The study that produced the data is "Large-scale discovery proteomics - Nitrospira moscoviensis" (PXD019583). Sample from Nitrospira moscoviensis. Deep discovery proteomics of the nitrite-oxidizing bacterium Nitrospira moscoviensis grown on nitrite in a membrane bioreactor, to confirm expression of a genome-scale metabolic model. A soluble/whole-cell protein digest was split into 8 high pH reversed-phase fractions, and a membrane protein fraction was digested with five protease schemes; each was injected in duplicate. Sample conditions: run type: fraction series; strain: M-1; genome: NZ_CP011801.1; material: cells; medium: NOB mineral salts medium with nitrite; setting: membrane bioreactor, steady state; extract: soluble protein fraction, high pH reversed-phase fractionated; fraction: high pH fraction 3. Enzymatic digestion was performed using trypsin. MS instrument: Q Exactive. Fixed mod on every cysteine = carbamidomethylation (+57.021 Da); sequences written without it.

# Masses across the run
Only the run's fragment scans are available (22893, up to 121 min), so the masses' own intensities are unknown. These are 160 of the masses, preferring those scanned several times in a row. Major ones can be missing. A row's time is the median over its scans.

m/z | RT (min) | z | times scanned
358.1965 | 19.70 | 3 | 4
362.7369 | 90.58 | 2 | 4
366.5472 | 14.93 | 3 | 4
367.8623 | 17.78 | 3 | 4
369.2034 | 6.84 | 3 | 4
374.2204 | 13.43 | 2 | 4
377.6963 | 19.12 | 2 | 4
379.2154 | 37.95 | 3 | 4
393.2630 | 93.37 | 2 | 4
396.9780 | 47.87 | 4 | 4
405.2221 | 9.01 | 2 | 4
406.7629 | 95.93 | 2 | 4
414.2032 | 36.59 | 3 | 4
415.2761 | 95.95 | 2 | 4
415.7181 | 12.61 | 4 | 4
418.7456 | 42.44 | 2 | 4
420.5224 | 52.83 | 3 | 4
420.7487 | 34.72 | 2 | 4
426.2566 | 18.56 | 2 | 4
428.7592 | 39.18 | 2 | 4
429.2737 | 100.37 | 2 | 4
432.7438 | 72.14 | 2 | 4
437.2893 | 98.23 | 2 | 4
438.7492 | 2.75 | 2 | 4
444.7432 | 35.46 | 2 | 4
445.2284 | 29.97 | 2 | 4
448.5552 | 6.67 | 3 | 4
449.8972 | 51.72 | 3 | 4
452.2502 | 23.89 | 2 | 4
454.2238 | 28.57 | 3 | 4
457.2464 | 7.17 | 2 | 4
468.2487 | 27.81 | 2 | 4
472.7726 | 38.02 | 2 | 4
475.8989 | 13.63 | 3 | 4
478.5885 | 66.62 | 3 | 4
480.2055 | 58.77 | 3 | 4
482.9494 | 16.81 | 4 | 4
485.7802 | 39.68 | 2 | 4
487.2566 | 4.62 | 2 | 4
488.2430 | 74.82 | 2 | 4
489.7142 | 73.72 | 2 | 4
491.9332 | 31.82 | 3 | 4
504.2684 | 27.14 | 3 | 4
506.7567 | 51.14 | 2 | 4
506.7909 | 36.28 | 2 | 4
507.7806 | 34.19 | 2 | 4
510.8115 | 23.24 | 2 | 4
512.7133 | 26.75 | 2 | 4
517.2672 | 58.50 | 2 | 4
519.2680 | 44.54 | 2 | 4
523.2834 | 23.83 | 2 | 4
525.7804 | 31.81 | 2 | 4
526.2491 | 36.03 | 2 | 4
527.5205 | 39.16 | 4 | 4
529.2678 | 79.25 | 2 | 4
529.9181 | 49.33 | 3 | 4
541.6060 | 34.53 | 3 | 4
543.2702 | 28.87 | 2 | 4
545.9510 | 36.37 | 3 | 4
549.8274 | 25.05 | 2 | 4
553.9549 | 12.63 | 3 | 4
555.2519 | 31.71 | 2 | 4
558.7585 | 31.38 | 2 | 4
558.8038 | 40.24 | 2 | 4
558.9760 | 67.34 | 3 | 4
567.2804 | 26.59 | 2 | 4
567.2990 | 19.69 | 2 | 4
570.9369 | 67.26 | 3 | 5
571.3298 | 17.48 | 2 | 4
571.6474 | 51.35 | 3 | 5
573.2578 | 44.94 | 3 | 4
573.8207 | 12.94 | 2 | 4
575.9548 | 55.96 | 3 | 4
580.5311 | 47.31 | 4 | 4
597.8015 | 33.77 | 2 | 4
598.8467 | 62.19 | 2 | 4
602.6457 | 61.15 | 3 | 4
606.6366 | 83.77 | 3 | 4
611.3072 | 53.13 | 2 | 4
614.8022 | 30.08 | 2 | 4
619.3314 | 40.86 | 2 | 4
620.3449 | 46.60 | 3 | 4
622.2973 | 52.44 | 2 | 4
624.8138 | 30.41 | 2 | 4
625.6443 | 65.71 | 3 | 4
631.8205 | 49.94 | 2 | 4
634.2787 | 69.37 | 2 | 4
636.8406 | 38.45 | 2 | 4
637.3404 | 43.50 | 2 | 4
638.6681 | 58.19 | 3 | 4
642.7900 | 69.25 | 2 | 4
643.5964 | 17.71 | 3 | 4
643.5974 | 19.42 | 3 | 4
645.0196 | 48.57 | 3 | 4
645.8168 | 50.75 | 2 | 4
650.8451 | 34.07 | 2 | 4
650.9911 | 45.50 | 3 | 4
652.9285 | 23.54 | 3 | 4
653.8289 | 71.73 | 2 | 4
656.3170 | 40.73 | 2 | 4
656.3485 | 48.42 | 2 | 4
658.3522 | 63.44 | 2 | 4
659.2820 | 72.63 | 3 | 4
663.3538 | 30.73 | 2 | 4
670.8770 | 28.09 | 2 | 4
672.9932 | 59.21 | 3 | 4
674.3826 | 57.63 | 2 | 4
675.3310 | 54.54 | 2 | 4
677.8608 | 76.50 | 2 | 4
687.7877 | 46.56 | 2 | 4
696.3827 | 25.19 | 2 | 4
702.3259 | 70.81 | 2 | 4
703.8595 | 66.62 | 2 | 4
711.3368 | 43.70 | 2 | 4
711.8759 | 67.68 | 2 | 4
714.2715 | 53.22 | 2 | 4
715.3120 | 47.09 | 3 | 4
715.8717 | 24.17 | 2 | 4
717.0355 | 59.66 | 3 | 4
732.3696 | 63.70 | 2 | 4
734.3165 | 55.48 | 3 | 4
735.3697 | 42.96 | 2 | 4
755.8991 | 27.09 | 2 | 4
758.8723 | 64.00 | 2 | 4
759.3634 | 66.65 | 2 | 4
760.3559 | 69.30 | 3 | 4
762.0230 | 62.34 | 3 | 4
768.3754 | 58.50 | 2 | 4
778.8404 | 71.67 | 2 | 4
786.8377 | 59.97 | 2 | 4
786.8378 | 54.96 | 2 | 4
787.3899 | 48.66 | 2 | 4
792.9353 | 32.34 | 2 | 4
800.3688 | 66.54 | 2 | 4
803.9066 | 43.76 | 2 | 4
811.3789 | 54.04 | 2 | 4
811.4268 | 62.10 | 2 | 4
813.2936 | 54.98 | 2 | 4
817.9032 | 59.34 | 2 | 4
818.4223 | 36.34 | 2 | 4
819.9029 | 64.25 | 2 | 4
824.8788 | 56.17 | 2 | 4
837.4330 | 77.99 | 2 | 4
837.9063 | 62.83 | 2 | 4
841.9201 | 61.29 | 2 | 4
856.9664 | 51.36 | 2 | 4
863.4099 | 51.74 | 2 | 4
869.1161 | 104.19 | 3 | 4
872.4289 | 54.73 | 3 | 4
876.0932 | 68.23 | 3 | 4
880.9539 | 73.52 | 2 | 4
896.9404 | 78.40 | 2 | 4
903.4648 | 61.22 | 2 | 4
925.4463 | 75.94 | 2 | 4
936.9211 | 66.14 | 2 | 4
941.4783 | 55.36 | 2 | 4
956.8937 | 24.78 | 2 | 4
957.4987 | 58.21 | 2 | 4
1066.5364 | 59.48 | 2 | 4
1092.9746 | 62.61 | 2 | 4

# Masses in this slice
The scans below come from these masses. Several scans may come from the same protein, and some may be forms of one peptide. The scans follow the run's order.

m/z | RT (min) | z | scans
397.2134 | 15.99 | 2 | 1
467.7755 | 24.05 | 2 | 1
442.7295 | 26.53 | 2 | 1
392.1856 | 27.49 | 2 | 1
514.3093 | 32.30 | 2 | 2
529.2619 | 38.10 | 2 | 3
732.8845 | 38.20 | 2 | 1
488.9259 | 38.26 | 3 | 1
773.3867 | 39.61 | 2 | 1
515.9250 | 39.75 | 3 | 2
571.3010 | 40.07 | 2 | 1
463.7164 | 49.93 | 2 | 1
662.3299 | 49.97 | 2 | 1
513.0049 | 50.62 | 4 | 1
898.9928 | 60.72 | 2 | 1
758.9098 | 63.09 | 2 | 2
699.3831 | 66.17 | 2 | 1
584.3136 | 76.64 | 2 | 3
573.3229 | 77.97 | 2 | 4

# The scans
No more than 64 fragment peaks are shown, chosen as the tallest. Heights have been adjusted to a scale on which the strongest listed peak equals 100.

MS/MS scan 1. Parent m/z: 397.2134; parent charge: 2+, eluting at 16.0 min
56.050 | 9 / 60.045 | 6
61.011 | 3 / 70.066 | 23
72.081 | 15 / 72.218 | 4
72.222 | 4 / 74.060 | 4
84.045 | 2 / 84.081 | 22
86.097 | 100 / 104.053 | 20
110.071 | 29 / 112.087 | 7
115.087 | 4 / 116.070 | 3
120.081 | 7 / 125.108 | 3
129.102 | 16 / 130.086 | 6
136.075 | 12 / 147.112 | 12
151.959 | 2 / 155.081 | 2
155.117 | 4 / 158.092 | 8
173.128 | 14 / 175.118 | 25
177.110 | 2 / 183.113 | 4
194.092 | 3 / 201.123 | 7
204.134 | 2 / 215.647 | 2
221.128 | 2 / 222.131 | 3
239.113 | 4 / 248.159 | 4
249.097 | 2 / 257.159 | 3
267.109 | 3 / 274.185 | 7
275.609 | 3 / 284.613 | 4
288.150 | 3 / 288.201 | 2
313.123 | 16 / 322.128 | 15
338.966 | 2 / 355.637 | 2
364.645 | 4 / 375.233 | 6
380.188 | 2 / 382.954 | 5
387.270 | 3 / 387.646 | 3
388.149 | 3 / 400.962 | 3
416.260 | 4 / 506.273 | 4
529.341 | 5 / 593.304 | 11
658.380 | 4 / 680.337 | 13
Ion assignments: 175.118 = y1 +R, 274.185 = y2 +V, 375.233 = y3 +T, 506.273 = y4 +M, 593.304 = y5 +S, 680.337 = y6 +S, 201.123 = b2 +LS, 158.092 = y1-17, 257.159 = y2-17, 183.113 = b2-18, 173.128 = a2, 60.045 = imm(S), 72.081 = imm(V), 74.060 = imm(T), 86.097 = imm(L/I), 104.053 = imm(M), 112.087 = imm(R-17)
Possible sequences:
- LSSMTVR - 0.99

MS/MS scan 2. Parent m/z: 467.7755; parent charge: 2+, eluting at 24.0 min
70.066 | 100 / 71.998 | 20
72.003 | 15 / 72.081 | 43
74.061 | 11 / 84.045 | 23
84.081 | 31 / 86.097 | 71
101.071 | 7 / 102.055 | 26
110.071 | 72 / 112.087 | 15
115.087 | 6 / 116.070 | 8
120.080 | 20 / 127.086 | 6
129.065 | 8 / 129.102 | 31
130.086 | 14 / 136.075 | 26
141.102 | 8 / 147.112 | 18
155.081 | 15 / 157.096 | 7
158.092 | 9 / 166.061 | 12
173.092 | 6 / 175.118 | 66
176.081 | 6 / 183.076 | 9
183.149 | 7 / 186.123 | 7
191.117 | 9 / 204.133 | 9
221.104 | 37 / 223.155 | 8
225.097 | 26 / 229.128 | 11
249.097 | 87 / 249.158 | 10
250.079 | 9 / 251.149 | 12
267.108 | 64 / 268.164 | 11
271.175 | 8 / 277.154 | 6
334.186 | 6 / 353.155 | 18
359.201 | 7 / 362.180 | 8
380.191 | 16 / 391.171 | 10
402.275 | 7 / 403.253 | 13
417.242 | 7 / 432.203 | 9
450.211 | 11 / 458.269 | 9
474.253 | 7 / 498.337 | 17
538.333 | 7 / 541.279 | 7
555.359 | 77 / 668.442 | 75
Ion assignments: 175.118 = y1 +R, 498.337 = y4 +PII, 555.359 = y5 +G, 668.442 = y6 +L, 403.253 = y7^2 +H, 267.108 = b2 +EH, 380.191 = b3 +L, 158.092 = y1-17, 271.175 = y2-17, 538.333 = y5-17, 249.097 = b2-18, 362.180 = b3-18, 102.055 = a1, 127.086 = internal GP-28, 155.081 = internal GP, 223.155 = internal HL-28, 251.149 = internal HL, 268.164 = internal LGP, 70.066 = imm(P), 84.045 = imm(E-18), 86.097 = imm(L/I), 110.071 = imm(H), 112.087 = imm(R-17)
Possible sequences:
- EHLGPIIR - 0.99

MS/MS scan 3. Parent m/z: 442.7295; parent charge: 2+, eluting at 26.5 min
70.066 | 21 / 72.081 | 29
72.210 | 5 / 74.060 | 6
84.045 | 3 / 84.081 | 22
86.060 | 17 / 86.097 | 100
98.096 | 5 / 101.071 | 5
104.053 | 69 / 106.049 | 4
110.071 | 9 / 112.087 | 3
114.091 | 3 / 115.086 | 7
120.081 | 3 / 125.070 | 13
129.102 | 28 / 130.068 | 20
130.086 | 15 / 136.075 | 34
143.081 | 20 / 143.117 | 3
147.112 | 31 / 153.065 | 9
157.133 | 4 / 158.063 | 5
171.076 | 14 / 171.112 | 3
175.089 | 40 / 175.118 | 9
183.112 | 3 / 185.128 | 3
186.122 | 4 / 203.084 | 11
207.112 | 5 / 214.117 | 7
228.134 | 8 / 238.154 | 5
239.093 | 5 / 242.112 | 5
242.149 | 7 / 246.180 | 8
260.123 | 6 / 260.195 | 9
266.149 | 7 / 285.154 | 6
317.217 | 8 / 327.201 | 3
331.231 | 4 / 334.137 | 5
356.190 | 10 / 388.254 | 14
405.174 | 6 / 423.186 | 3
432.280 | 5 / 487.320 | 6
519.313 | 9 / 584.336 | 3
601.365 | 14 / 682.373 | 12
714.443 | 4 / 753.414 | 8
Ion assignments: 147.112 = y1 +K, 260.195 = y2 +L, 331.231 = y3 +A, 432.280 = y4 +T, 519.313 = y5 +S, 682.373 = y6 +Y, 753.414 = y7 +A, 203.084 = b2 +MA, 129.102 = y1-18, 130.086 = y1-17, 175.089 = a2, 157.133 = internal AL-28, 185.128 = internal AL, 242.112 = internal STA-18, 260.123 = internal STA, 423.186 = internal AYST, 74.060 = imm(T), 84.081 = imm(K-17), 86.097 = imm(L/I), 104.053 = imm(M), 136.075 = imm(Y)
Possible sequences:
- MAYSTALK - 0.99

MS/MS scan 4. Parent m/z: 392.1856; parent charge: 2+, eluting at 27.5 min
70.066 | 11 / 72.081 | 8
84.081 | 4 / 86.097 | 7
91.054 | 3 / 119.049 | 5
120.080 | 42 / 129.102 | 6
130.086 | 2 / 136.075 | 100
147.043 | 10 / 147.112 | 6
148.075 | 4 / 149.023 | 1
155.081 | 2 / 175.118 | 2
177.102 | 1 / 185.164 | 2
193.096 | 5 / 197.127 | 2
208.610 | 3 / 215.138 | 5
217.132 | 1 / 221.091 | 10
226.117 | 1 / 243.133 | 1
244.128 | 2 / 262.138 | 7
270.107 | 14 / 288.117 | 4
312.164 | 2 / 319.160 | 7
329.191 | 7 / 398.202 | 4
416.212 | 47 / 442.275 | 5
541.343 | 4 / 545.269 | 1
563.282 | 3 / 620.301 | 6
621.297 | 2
Ion assignments: 147.112 = y1 +K, 262.138 = y2 +D, 319.160 = y3 +G, 416.212 = y4 +P, 208.610 = y4^2, 563.282 = y5 +F, 620.301 = y6 +G, 221.091 = b2 +YG, 129.102 = y1-18, 130.086 = y1-17, 244.128 = y2-18, 398.202 = y4-18, 545.269 = y5-18, 193.096 = a2, 155.081 = internal PG, 270.107 = internal PGD, 70.066 = imm(P), 84.081 = imm(K-17), 120.080 = imm(F), 136.075 = imm(Y)
Possible sequences:
- YGFPGDK - 0.99

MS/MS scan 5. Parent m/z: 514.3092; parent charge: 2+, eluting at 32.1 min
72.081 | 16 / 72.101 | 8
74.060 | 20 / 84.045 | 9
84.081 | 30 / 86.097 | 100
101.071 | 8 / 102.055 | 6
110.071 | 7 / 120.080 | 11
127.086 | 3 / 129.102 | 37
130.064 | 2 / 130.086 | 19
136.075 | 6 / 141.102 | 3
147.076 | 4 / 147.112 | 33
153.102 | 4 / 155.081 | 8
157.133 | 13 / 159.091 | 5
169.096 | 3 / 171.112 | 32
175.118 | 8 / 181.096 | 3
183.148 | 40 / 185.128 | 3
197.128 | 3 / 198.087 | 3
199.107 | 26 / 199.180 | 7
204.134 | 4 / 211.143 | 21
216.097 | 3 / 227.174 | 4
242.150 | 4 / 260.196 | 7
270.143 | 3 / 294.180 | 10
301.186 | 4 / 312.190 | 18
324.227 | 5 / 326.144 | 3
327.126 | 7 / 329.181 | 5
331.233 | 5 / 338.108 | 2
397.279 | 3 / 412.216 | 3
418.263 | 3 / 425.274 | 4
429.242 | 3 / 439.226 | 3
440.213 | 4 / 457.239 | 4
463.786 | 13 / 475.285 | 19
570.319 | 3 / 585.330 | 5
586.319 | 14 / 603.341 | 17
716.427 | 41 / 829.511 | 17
Ion assignments: 147.112 = y1 +K, 260.196 = y2 +L, 331.233 = y3 +A, 418.263 = y4 +S, 475.285 = y5 +G, 603.341 = y6 +Q, 716.427 = y7 +I, 829.511 = y8 +I, 463.786 = y9^2 +P, 199.107 = b2 +TP, 312.190 = b3 +I, 425.274 = b4 +I, 129.102 = y1-18, 130.086 = y1-17, 585.330 = y6-18, 586.319 = y6-17, 181.096 = b2-18, 294.180 = b3-18, 74.060 = a1, 171.112 = a2, 397.279 = a4, 157.133 = internal AL-28, 183.148 = internal PI-28, 185.128 = internal AL, 198.087 = internal GSA-18, 199.180 = internal II-28, 211.143 = internal PI, 216.097 = internal GSA, 227.174 = internal II, 242.150 = internal IQ, 324.227 = internal PII, 329.181 = internal GSAL, 84.045 = imm(Q-17), 84.081 = imm(K-17), 86.097 = imm(L/I), 101.071 = imm(Q)
Possible sequences:
- TPIIQGSALK - 0.99

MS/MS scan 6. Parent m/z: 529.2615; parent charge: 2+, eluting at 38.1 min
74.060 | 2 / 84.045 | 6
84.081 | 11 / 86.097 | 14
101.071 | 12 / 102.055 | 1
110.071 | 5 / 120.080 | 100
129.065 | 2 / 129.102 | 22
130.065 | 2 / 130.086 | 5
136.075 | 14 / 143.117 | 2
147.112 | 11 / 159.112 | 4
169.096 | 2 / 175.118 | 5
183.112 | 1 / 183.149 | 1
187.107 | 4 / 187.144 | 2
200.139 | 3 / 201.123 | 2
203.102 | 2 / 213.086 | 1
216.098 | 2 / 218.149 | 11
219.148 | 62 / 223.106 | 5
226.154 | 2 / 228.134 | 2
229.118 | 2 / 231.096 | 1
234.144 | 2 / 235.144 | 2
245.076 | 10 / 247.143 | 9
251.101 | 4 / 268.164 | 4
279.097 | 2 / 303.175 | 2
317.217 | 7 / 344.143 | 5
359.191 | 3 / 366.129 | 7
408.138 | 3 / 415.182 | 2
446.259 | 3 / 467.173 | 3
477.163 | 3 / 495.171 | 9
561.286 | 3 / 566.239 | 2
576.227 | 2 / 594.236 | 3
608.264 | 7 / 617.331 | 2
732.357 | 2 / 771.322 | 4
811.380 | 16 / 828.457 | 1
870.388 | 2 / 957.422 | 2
Ion assignments: 147.112 = y1 +K, 218.149 = y2 +A, 317.217 = y3 +V, 446.259 = y4 +E, 561.286 = y5 +D, 811.380 = y7 +SY, 247.143 = b2 +FV, 129.102 = y1-18, 130.086 = y1-17, 200.139 = y2-18, 201.123 = y2-17, 219.148 = a2, 159.112 = internal VS-28, 169.096 = internal VS-18, 187.107 = internal VS, 223.106 = internal SY-28, 229.118 = internal EV, 245.076 = internal DE, 251.101 = internal SY, 279.097 = internal YD, 344.143 = internal DEV, 366.129 = internal SYD, 408.138 = internal YDE, 415.182 = internal DEVA, 495.171 = internal SYDE, 84.045 = imm(E-18), 84.081 = imm(K-17), 102.055 = imm(E), 120.080 = imm(F), 136.075 = imm(Y)
Possible sequences:
- FVSYDEVAK - 0.99

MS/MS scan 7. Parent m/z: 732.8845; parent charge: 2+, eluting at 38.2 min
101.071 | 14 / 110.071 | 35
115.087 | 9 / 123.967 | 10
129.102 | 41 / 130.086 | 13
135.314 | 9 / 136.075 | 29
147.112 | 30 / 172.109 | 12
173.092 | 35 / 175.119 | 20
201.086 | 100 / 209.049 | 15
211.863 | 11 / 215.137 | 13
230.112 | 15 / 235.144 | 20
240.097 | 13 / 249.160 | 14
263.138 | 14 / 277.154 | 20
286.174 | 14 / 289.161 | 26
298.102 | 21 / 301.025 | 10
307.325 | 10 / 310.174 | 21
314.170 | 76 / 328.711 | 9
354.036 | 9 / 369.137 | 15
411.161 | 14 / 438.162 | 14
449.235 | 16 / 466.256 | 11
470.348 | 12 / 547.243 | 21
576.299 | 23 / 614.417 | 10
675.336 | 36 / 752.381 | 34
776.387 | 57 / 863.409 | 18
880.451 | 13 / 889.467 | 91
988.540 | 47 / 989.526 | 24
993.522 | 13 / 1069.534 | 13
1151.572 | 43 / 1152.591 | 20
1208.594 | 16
Ion assignments: 175.119 = y1 +R, 289.161 = y3 +GG, 547.243 = y5 +EE, 675.336 = y6 +K, 776.387 = y7 +T, 889.467 = y8 +L, 988.540 = y9 +V, 201.086 = b2 +AE, 314.170 = b3 +I, 576.299 = b5 +YV, 173.092 = a2, 286.174 = a3, 215.137 = internal LT, 235.144 = internal YV-28, 249.160 = internal IY-28, 263.138 = internal YV, 277.154 = internal IY, 136.075 = imm(Y)
Possible sequences:
- AEIYVLTKEEGGR - 0.99

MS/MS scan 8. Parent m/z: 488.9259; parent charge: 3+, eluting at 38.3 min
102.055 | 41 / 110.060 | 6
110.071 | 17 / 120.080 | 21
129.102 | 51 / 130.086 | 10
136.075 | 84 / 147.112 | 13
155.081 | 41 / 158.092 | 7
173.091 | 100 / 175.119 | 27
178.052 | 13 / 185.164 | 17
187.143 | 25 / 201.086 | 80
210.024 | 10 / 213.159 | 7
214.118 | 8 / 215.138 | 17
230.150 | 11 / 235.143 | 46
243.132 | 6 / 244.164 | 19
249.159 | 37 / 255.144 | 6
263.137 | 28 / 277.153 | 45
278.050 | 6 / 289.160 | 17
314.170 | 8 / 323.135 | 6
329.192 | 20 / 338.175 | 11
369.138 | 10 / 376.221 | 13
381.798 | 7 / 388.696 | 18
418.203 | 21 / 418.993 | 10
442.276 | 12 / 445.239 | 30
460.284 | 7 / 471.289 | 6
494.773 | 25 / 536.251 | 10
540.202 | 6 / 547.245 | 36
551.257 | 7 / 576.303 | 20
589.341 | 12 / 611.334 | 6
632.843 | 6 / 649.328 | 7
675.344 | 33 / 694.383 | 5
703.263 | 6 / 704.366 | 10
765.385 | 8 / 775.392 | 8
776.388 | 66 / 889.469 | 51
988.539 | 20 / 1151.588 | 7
Same neutral mass as scan 7, at another charge and at about the same time. Recurring here: scan 7's b5, y1, y3, y5, y6, y7, y8 and y9.
Ion assignments: 175.119 = y1 +R, 289.160 = y3 +GG, 418.203 = y4 +E, 547.245 = y5 +E, 675.344 = y6 +K, 338.175 = y6^2, 776.388 = y7 +T, 388.696 = y7^2, 889.469 = y8 +L, 445.239 = y8^2, 988.539 = y9 +V, 494.773 = y9^2, 1151.588 = y10 +Y, 632.843 = y11^2 +I, 201.086 = b2 +AE, 314.170 = b3 +I, 576.303 = b5 +YV, 158.092 = y1-17, 173.091 = a2, 185.164 = internal VL-28, 187.143 = internal LT-28, 213.159 = internal VL, 215.138 = internal LT, 230.150 = internal TK, 235.143 = internal YV-28, 243.132 = internal EI, 249.159 = internal IY-28, 263.137 = internal YV, 277.153 = internal IY, 376.221 = internal IYV, 102.055 = imm(E), 136.075 = imm(Y)
Possible sequences:
- AEIYVLTKEEGGR - 0.99

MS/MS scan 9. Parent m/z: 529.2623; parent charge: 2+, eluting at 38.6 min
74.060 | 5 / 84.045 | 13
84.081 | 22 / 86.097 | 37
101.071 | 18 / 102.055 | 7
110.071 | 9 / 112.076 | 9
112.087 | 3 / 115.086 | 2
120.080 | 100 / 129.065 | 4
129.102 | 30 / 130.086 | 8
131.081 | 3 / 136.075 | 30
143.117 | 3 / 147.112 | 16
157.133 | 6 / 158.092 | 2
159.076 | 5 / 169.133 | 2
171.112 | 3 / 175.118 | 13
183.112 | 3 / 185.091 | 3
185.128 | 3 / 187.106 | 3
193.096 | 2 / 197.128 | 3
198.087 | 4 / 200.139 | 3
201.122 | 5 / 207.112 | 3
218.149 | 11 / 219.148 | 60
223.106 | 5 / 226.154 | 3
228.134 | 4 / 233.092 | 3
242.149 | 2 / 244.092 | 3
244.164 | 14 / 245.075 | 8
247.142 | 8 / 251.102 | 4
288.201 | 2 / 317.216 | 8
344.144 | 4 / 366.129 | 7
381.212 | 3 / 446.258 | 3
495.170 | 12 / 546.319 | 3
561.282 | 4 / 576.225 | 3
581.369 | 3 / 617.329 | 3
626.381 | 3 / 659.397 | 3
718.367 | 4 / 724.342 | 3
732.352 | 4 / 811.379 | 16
The same precursor as scan 6 and at about the same time. The peaks in common include scan 6's b2, y1, y2, y3, y4, y5 and y7.
Ion assignments: 147.112 = y1 +K, 218.149 = y2 +A, 317.216 = y3 +V, 446.258 = y4 +E, 561.282 = y5 +D, 724.342 = y6 +Y, 811.379 = y7 +S, 247.142 = b2 +FV, 129.102 = y1-18, 130.086 = y1-17, 200.139 = y2-18, 201.122 = y2-17, 219.148 = a2, 143.117 = internal VA-28, 171.112 = internal VA, 187.106 = internal VS, 223.106 = internal SY-28, 233.092 = internal SY-18, 245.075 = internal DE, 251.102 = internal SY, 344.144 = internal DEV, 366.129 = internal SYD, 495.170 = internal SYDE, 84.045 = imm(E-18), 84.081 = imm(K-17), 102.055 = imm(E), 120.080 = imm(F), 136.075 = imm(Y)
Possible sequences:
- FVSYDEVAK - 0.99

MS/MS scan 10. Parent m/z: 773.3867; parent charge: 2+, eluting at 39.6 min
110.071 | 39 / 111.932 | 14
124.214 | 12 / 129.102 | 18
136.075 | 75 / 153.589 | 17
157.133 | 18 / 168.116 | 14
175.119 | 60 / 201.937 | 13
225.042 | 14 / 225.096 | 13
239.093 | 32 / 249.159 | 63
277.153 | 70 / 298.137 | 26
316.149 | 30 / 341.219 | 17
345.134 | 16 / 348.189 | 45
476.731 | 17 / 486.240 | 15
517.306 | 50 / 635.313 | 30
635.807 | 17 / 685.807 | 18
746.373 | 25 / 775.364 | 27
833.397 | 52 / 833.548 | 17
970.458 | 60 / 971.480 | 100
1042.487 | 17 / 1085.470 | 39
Ion assignments: 175.119 = y1 +R, 517.306 = y5, 746.373 = y7 +ND, 833.397 = y8 +S, 970.458 = y9 +H, 1085.470 = y10 +D, 635.313 = y12^2 +AL, 277.153 = b2 +IY, 348.189 = b3 +A, 476.731 = y9-18^2, 249.159 = a2, 225.096 = internal HS, 110.071 = imm(H), 136.075 = imm(Y)
Possible sequences:
- IYALDHSNDAALSR - 0.99

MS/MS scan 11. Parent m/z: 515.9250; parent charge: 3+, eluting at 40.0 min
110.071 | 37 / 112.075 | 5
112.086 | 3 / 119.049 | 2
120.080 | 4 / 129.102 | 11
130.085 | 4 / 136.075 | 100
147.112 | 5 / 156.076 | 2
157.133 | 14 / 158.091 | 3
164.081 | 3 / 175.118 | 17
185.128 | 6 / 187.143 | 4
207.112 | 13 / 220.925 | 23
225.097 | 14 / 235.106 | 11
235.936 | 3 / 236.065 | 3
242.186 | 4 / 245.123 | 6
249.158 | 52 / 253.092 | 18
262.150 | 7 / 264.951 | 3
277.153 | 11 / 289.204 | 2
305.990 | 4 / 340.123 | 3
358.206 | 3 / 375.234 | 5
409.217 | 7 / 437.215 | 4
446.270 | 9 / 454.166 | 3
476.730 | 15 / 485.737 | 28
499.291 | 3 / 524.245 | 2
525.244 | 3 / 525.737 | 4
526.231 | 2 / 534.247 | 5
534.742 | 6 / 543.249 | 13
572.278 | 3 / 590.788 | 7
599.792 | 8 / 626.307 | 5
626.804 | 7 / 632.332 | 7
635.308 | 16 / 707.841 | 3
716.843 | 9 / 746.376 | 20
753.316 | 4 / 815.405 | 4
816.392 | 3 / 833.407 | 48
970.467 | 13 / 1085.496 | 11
Same neutral mass as scan 10, in a different charge state and at about the same time. The peaks in common include scan 10's b2, y1, y7, y8, y9 and y12^2.
Ion assignments: 175.118 = y1 +R, 262.150 = y2 +S, 375.234 = y3 +L, 446.270 = y4 +A, 632.332 = y6 +DA, 746.376 = y7 +N, 833.407 = y8 +S, 970.467 = y9 +H, 485.737 = y9^2, 1085.496 = y10 +D, 543.249 = y10^2, 599.792 = y11^2 +L, 635.308 = y12^2 +A, 716.843 = y13^2 +Y, 277.153 = b2 +IY, 158.091 = y1-17, 245.123 = y2-17, 358.206 = y3-17, 476.730 = y9-18^2, 534.247 = y10-18^2, 534.742 = y10-17^2, 590.788 = y11-18^2, 626.307 = y12-18^2, 707.841 = y13-18^2, 249.158 = a2, 157.133 = internal AL-28, 185.128 = internal AL, 207.112 = internal YA-28, 225.097 = internal HS, 235.106 = internal YA, 253.092 = internal DH, 340.123 = internal DHS, 437.215 = internal ALDH, 454.166 = internal DHSN, 110.071 = imm(H), 112.086 = imm(R-17), 136.075 = imm(Y), 626.804 = y12-18^2+i
Possible sequences:
- IYALDHSNDAALSR - 0.99

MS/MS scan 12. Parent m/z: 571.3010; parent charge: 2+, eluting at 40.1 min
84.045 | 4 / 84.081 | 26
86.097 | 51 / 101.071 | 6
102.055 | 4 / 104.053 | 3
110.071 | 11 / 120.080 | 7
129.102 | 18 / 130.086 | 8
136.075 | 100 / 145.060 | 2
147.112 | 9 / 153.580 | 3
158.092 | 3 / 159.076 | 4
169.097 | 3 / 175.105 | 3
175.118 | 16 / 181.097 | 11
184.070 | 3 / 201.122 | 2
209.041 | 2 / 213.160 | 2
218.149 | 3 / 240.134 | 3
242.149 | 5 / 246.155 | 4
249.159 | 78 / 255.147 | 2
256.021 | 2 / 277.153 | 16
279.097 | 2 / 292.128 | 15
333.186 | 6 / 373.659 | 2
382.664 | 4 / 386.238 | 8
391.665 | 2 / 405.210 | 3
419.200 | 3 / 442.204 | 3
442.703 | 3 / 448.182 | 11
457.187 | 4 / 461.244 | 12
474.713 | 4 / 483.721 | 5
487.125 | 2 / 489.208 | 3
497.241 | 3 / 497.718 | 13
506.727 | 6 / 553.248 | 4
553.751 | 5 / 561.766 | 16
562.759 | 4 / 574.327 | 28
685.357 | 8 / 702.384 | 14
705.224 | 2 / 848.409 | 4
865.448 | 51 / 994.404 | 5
Ion assignments: 175.118 = y1 +R, 246.155 = y2 +A, 333.186 = y3 +S, 461.244 = y4 +Q, 574.327 = y5 +L, 702.384 = y6 +Q, 865.448 = y7 +Y, 277.153 = b2 +YI, 158.092 = y1-17, 685.357 = y6-17, 249.159 = a2, 159.076 = internal SA, 242.149 = internal QL, 292.128 = internal YQ, 405.210 = internal IYQ, 84.045 = imm(Q-17), 86.097 = imm(L/I), 101.071 = imm(Q), 136.075 = imm(Y)
Possible sequences:
- YIYQLQSAR - 0.99

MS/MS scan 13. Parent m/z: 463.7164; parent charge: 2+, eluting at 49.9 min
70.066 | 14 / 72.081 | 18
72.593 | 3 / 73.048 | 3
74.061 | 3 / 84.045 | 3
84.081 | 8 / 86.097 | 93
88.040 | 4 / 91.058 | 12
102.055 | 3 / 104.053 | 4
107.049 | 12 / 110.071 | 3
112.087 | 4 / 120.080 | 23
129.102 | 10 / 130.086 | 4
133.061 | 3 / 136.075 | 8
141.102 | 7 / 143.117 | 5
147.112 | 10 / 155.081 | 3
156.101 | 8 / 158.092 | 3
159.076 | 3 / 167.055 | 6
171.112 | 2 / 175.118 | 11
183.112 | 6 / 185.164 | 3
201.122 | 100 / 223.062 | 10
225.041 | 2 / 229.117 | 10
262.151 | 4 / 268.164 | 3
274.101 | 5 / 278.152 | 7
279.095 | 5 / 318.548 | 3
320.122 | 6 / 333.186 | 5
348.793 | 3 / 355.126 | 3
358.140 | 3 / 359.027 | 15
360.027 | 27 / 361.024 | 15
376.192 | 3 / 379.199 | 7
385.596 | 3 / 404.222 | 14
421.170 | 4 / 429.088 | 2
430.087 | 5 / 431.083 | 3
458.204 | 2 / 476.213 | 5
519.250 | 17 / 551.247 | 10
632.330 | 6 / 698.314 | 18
Ion assignments: 147.112 = y1 +K, 278.152 = y2 +M, 379.199 = y3 +T, 551.247 = y5 +GD, 698.314 = y6 +F, 229.117 = b2 +DI, 129.102 = y1-18, 130.086 = y1-17, 476.213 = y4-18, 88.040 = a1, 201.122 = a2, 274.101 = internal GDT, 320.122 = internal FGD, 421.170 = internal FGDT, 74.061 = imm(T), 84.081 = imm(K-17), 86.097 = imm(L/I), 104.053 = imm(M), 120.080 = imm(F)
Possible sequences:
- DIFGDTMK - 0.99

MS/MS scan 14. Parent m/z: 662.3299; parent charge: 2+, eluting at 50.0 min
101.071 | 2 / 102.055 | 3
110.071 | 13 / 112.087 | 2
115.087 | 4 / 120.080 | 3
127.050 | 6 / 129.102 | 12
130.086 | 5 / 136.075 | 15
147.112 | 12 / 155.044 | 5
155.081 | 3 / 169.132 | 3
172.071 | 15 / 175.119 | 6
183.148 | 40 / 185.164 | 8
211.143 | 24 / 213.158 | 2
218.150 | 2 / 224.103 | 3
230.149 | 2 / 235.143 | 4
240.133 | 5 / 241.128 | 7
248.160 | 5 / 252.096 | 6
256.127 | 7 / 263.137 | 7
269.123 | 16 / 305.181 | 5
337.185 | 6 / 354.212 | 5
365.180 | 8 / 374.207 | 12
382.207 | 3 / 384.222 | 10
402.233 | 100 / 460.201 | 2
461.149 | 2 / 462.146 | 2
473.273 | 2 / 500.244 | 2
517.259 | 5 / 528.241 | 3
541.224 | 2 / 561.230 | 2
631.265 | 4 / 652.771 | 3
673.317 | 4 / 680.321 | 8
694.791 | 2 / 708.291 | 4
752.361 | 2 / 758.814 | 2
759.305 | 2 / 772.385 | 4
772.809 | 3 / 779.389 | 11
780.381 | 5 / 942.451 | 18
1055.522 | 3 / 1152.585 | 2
Ion assignments: 147.112 = y1 +K, 248.160 = y2 +T, 305.181 = y3 +G, 402.233 = y4 +P, 517.259 = y5 +D, 680.321 = y6 +Y, 779.389 = y7 +V, 942.451 = y8 +Y, 1152.585 = y10 +PL, 172.071 = b2 +GN, 269.123 = b3 +P, 382.207 = b4 +L, 129.102 = y1-18, 130.086 = y1-17, 230.149 = y2-18, 384.222 = y4-18, 155.044 = b2-17, 252.096 = b3-17, 365.180 = b4-17, 528.241 = b5-17, 241.128 = a3, 354.212 = a4, 155.081 = internal PG, 183.148 = internal PL-28, 211.143 = internal PL, 235.143 = internal YV-28, 256.127 = internal PGT, 263.137 = internal YV, 374.207 = internal PLY, 473.273 = internal PLYV, 541.224 = internal YVYD, 136.075 = imm(Y)
Possible sequences:
- GNPLYVYDPGTK - 0.99

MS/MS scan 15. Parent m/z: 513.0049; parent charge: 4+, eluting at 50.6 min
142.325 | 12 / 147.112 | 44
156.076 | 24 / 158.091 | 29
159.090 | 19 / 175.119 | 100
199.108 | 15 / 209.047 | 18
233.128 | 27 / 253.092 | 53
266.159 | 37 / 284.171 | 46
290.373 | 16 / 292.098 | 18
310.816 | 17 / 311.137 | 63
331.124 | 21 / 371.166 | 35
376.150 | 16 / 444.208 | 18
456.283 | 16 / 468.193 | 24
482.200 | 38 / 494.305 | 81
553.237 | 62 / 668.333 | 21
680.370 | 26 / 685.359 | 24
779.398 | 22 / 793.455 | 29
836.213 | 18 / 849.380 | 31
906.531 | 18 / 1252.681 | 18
Ion assignments: 147.112 = y1 +K, 284.171 = y2 +H, 494.305 = y4 +PI, 680.370 = y6 +AD, 793.455 = y7 +I, 906.531 = y8 +L, 253.092 = b2 +HD, 482.200 = b4 +TQ, 553.237 = b5 +A, 266.159 = y2-18, 331.124 = internal DGSA, 376.150 = internal PYD
Possible sequences:
- HDTQAPYDGSALIADPIHK - 0.99

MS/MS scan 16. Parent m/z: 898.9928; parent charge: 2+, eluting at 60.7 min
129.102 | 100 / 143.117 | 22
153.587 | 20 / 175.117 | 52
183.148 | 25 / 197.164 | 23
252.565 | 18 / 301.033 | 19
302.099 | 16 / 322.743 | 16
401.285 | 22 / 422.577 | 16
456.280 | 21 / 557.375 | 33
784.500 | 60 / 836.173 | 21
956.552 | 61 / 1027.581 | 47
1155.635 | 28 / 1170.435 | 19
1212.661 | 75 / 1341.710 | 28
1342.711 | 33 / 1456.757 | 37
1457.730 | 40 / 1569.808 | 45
Ion assignments: 175.117 = y1 +R, 401.285 = y3 +LL, 557.375 = y5 +GV, 784.500 = y7 +NI, 956.552 = y9 +GD, 1027.581 = y10 +A, 1155.635 = y11 +Q, 1212.661 = y12 +G, 1341.710 = y13 +E, 1456.757 = y14 +D, 1569.808 = y15 +L, 456.280 = b4, 302.099 = internal DEG, 1342.711 = y13+i
Possible sequences:
- KVLDEGQAGDNIGVLLR - 0.99

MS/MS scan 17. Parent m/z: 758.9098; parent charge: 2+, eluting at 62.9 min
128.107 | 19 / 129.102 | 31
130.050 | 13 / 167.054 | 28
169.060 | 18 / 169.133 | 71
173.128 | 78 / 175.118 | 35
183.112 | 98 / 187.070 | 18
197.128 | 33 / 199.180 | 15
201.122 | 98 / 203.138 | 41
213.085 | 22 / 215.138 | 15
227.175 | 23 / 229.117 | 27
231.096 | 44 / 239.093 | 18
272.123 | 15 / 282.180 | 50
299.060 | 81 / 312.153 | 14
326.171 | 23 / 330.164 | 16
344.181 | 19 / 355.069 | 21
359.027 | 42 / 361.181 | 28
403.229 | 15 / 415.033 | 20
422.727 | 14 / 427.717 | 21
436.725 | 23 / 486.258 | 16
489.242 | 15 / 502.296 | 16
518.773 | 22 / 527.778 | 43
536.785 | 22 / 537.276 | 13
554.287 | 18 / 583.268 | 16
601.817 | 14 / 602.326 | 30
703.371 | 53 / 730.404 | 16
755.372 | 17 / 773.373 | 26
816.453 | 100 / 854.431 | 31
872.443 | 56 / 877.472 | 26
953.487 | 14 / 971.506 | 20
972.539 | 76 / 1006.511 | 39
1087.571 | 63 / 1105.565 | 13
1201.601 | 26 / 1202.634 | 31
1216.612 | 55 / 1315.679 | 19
Ion assignments: 203.138 = y2 +LA, 187.070 = b2 +EG, 773.373 = b9, 872.443 = b10 +V, 436.725 = b10^2, 971.506 = b11 +V, 486.258 = b11^2, 536.785 = b12^2 +T, 1201.601 = b13 +E, 169.060 = b2-18, 554.287 = b6-18, 854.431 = b10-18, 427.717 = b10-18^2, 527.778 = b12-18^2
Possible sequences:
- EGGKTVGSGVVTEILA - 0.90

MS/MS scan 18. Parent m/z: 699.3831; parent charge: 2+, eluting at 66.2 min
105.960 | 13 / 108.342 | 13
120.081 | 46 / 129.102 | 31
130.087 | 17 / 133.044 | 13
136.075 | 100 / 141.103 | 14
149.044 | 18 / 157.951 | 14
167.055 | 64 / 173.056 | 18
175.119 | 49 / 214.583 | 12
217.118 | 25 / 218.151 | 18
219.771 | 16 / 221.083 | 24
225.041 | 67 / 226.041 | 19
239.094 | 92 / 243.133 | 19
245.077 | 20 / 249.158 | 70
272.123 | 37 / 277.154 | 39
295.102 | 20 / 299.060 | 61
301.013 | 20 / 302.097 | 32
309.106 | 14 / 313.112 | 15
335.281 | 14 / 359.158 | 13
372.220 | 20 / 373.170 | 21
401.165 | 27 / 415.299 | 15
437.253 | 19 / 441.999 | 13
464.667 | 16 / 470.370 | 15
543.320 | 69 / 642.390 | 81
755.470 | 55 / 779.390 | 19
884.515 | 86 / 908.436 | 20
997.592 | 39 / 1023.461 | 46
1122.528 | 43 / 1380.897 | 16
Ion assignments: 217.118 = y2 +PT, 543.320 = y5 +GLR, 642.390 = y6 +V, 755.470 = y7 +I, 884.515 = y8 +E, 997.592 = y9 +I, 272.123 = b3 +VGD, 401.165 = b4 +E, 129.102 = a2, 373.170 = a4, 302.097 = internal GDE
Possible sequences:
- VGDEIEIVGLRPT - 0.99

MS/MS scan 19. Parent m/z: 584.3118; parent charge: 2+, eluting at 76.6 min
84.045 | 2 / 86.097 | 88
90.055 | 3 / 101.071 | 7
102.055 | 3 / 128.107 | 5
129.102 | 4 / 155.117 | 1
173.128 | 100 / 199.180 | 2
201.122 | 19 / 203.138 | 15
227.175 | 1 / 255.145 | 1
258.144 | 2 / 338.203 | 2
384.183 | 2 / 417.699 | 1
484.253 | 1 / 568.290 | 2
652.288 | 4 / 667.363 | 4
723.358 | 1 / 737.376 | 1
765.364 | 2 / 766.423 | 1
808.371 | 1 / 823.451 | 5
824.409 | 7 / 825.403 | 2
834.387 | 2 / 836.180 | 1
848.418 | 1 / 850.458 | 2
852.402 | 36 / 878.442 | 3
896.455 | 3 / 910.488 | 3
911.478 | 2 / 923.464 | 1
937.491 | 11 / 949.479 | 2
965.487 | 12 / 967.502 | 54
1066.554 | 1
Ion assignments: 90.055 = y1 +A, 203.138 = y2 +L, 568.290 = y5 +TE(+21.98)I, 667.363 = y6 +V, 766.423 = y7 +V, 823.451 = y8 +G, 910.488 = y9 +S, 967.502 = y10 +G, 201.122 = b2 +TV, 258.144 = b3 +G, 852.402 = b9, 965.487 = b10 +I, 949.479 = y10-18, 384.183 = b5-18, 834.387 = b9-18, 173.128 = a2, 824.409 = a9, 937.491 = a10, 199.180 = internal IL-28, 227.175 = internal IL, 86.097 = imm(L/I)
Possible sequences:
- TVGSGVVTEILA with a sodium ion in place of a proton (+21.982 Da) (unlocalised) - 0.90

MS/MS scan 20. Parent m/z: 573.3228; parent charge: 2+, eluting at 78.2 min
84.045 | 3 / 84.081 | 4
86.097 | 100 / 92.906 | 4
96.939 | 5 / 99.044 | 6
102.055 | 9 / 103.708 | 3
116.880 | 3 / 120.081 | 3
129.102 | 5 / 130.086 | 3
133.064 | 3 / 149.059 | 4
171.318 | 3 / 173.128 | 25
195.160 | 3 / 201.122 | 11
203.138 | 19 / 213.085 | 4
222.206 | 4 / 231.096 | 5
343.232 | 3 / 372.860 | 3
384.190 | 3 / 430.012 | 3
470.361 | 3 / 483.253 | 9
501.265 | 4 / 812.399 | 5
Ion assignments: 203.138 = y2 +LA, 201.122 = b2 +TV, 501.265 = b6, 384.190 = b5-18, 483.253 = b6-18, 812.399 = b9-18, 173.128 = a2, 213.085 = internal TE-18, 231.096 = internal TE, 84.045 = imm(E-18), 86.097 = imm(L/I), 102.055 = imm(E)
Possible sequences:
- TVGSGVVTEILA - 0.90

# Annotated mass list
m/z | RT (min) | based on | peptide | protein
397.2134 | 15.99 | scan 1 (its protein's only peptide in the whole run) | LSSMTVR | Cytochrome c (A0A0K2GHM1) (rests on one peptide)
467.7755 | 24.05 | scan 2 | EHLGPIIR | HD/PDEase domain-containing protein (A0A0K2GH56)
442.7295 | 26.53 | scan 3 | MAYSTALK | HD/PDEase domain-containing protein (A0A0K2GH56)
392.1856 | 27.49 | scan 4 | YGFPGDK | tufB
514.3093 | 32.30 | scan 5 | TPIIQGSALK | tufB
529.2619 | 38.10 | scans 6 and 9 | FVSYDEVAK | tufB
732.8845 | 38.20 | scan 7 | AEIYVLTKEEGGR | tufB
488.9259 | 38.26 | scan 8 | AEIYVLTKEEGGR | tufB
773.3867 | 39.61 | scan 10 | IYALDHSNDAALSR | HD/PDEase domain-containing protein (A0A0K2GH56)
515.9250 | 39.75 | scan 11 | IYALDHSNDAALSR | HD/PDEase domain-containing protein (A0A0K2GH56)
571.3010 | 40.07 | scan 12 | YIYQLQSAR | HD/PDEase domain-containing protein (A0A0K2GH56)
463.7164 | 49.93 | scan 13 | DIFGDTMK | HD/PDEase domain-containing protein (A0A0K2GH56)
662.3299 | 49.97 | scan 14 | GNPLYVYDPGTK | HD/PDEase domain-containing protein (A0A0K2GH56)
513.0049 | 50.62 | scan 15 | HDTQAPYDGSALIADPIHK | HD/PDEase domain-containing protein (A0A0K2GH56)
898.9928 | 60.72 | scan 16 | KVLDEGQAGDNIGVLLR | tufB
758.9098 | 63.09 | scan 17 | EGGKTVGSGVVTEILA | tufB
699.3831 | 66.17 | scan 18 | VGDEIEIVGLRPT | tufB
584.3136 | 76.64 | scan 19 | TVGSGVVTEILA plus a sodium ion in place of a proton (+21.982 Da), site not determined | tufB
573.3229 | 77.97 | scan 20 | TVGSGVVTEILA | tufB

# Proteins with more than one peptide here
- Scans 2, 3, 10, 11, 12, 13, 14 and 15: 7 peptides of HD/PDEase domain-containing protein (NITMOv2_3545, A0A0K2GH56). These scans cover residues 5-23, 55-63, 152-159, 287-294, 350-357, 408-419 and 442-455 of its 472 residues.
- Scans 4, 5, 6, 7, 8, 9, 16, 17, 18, 19 and 20: 8 peptides of Elongation factor Tu (tufB, A0A0K2G9S8). These scans cover residues 44-52, 166-182, 246-258, 271-287, 314-326 and 386-401 of its 401 residues.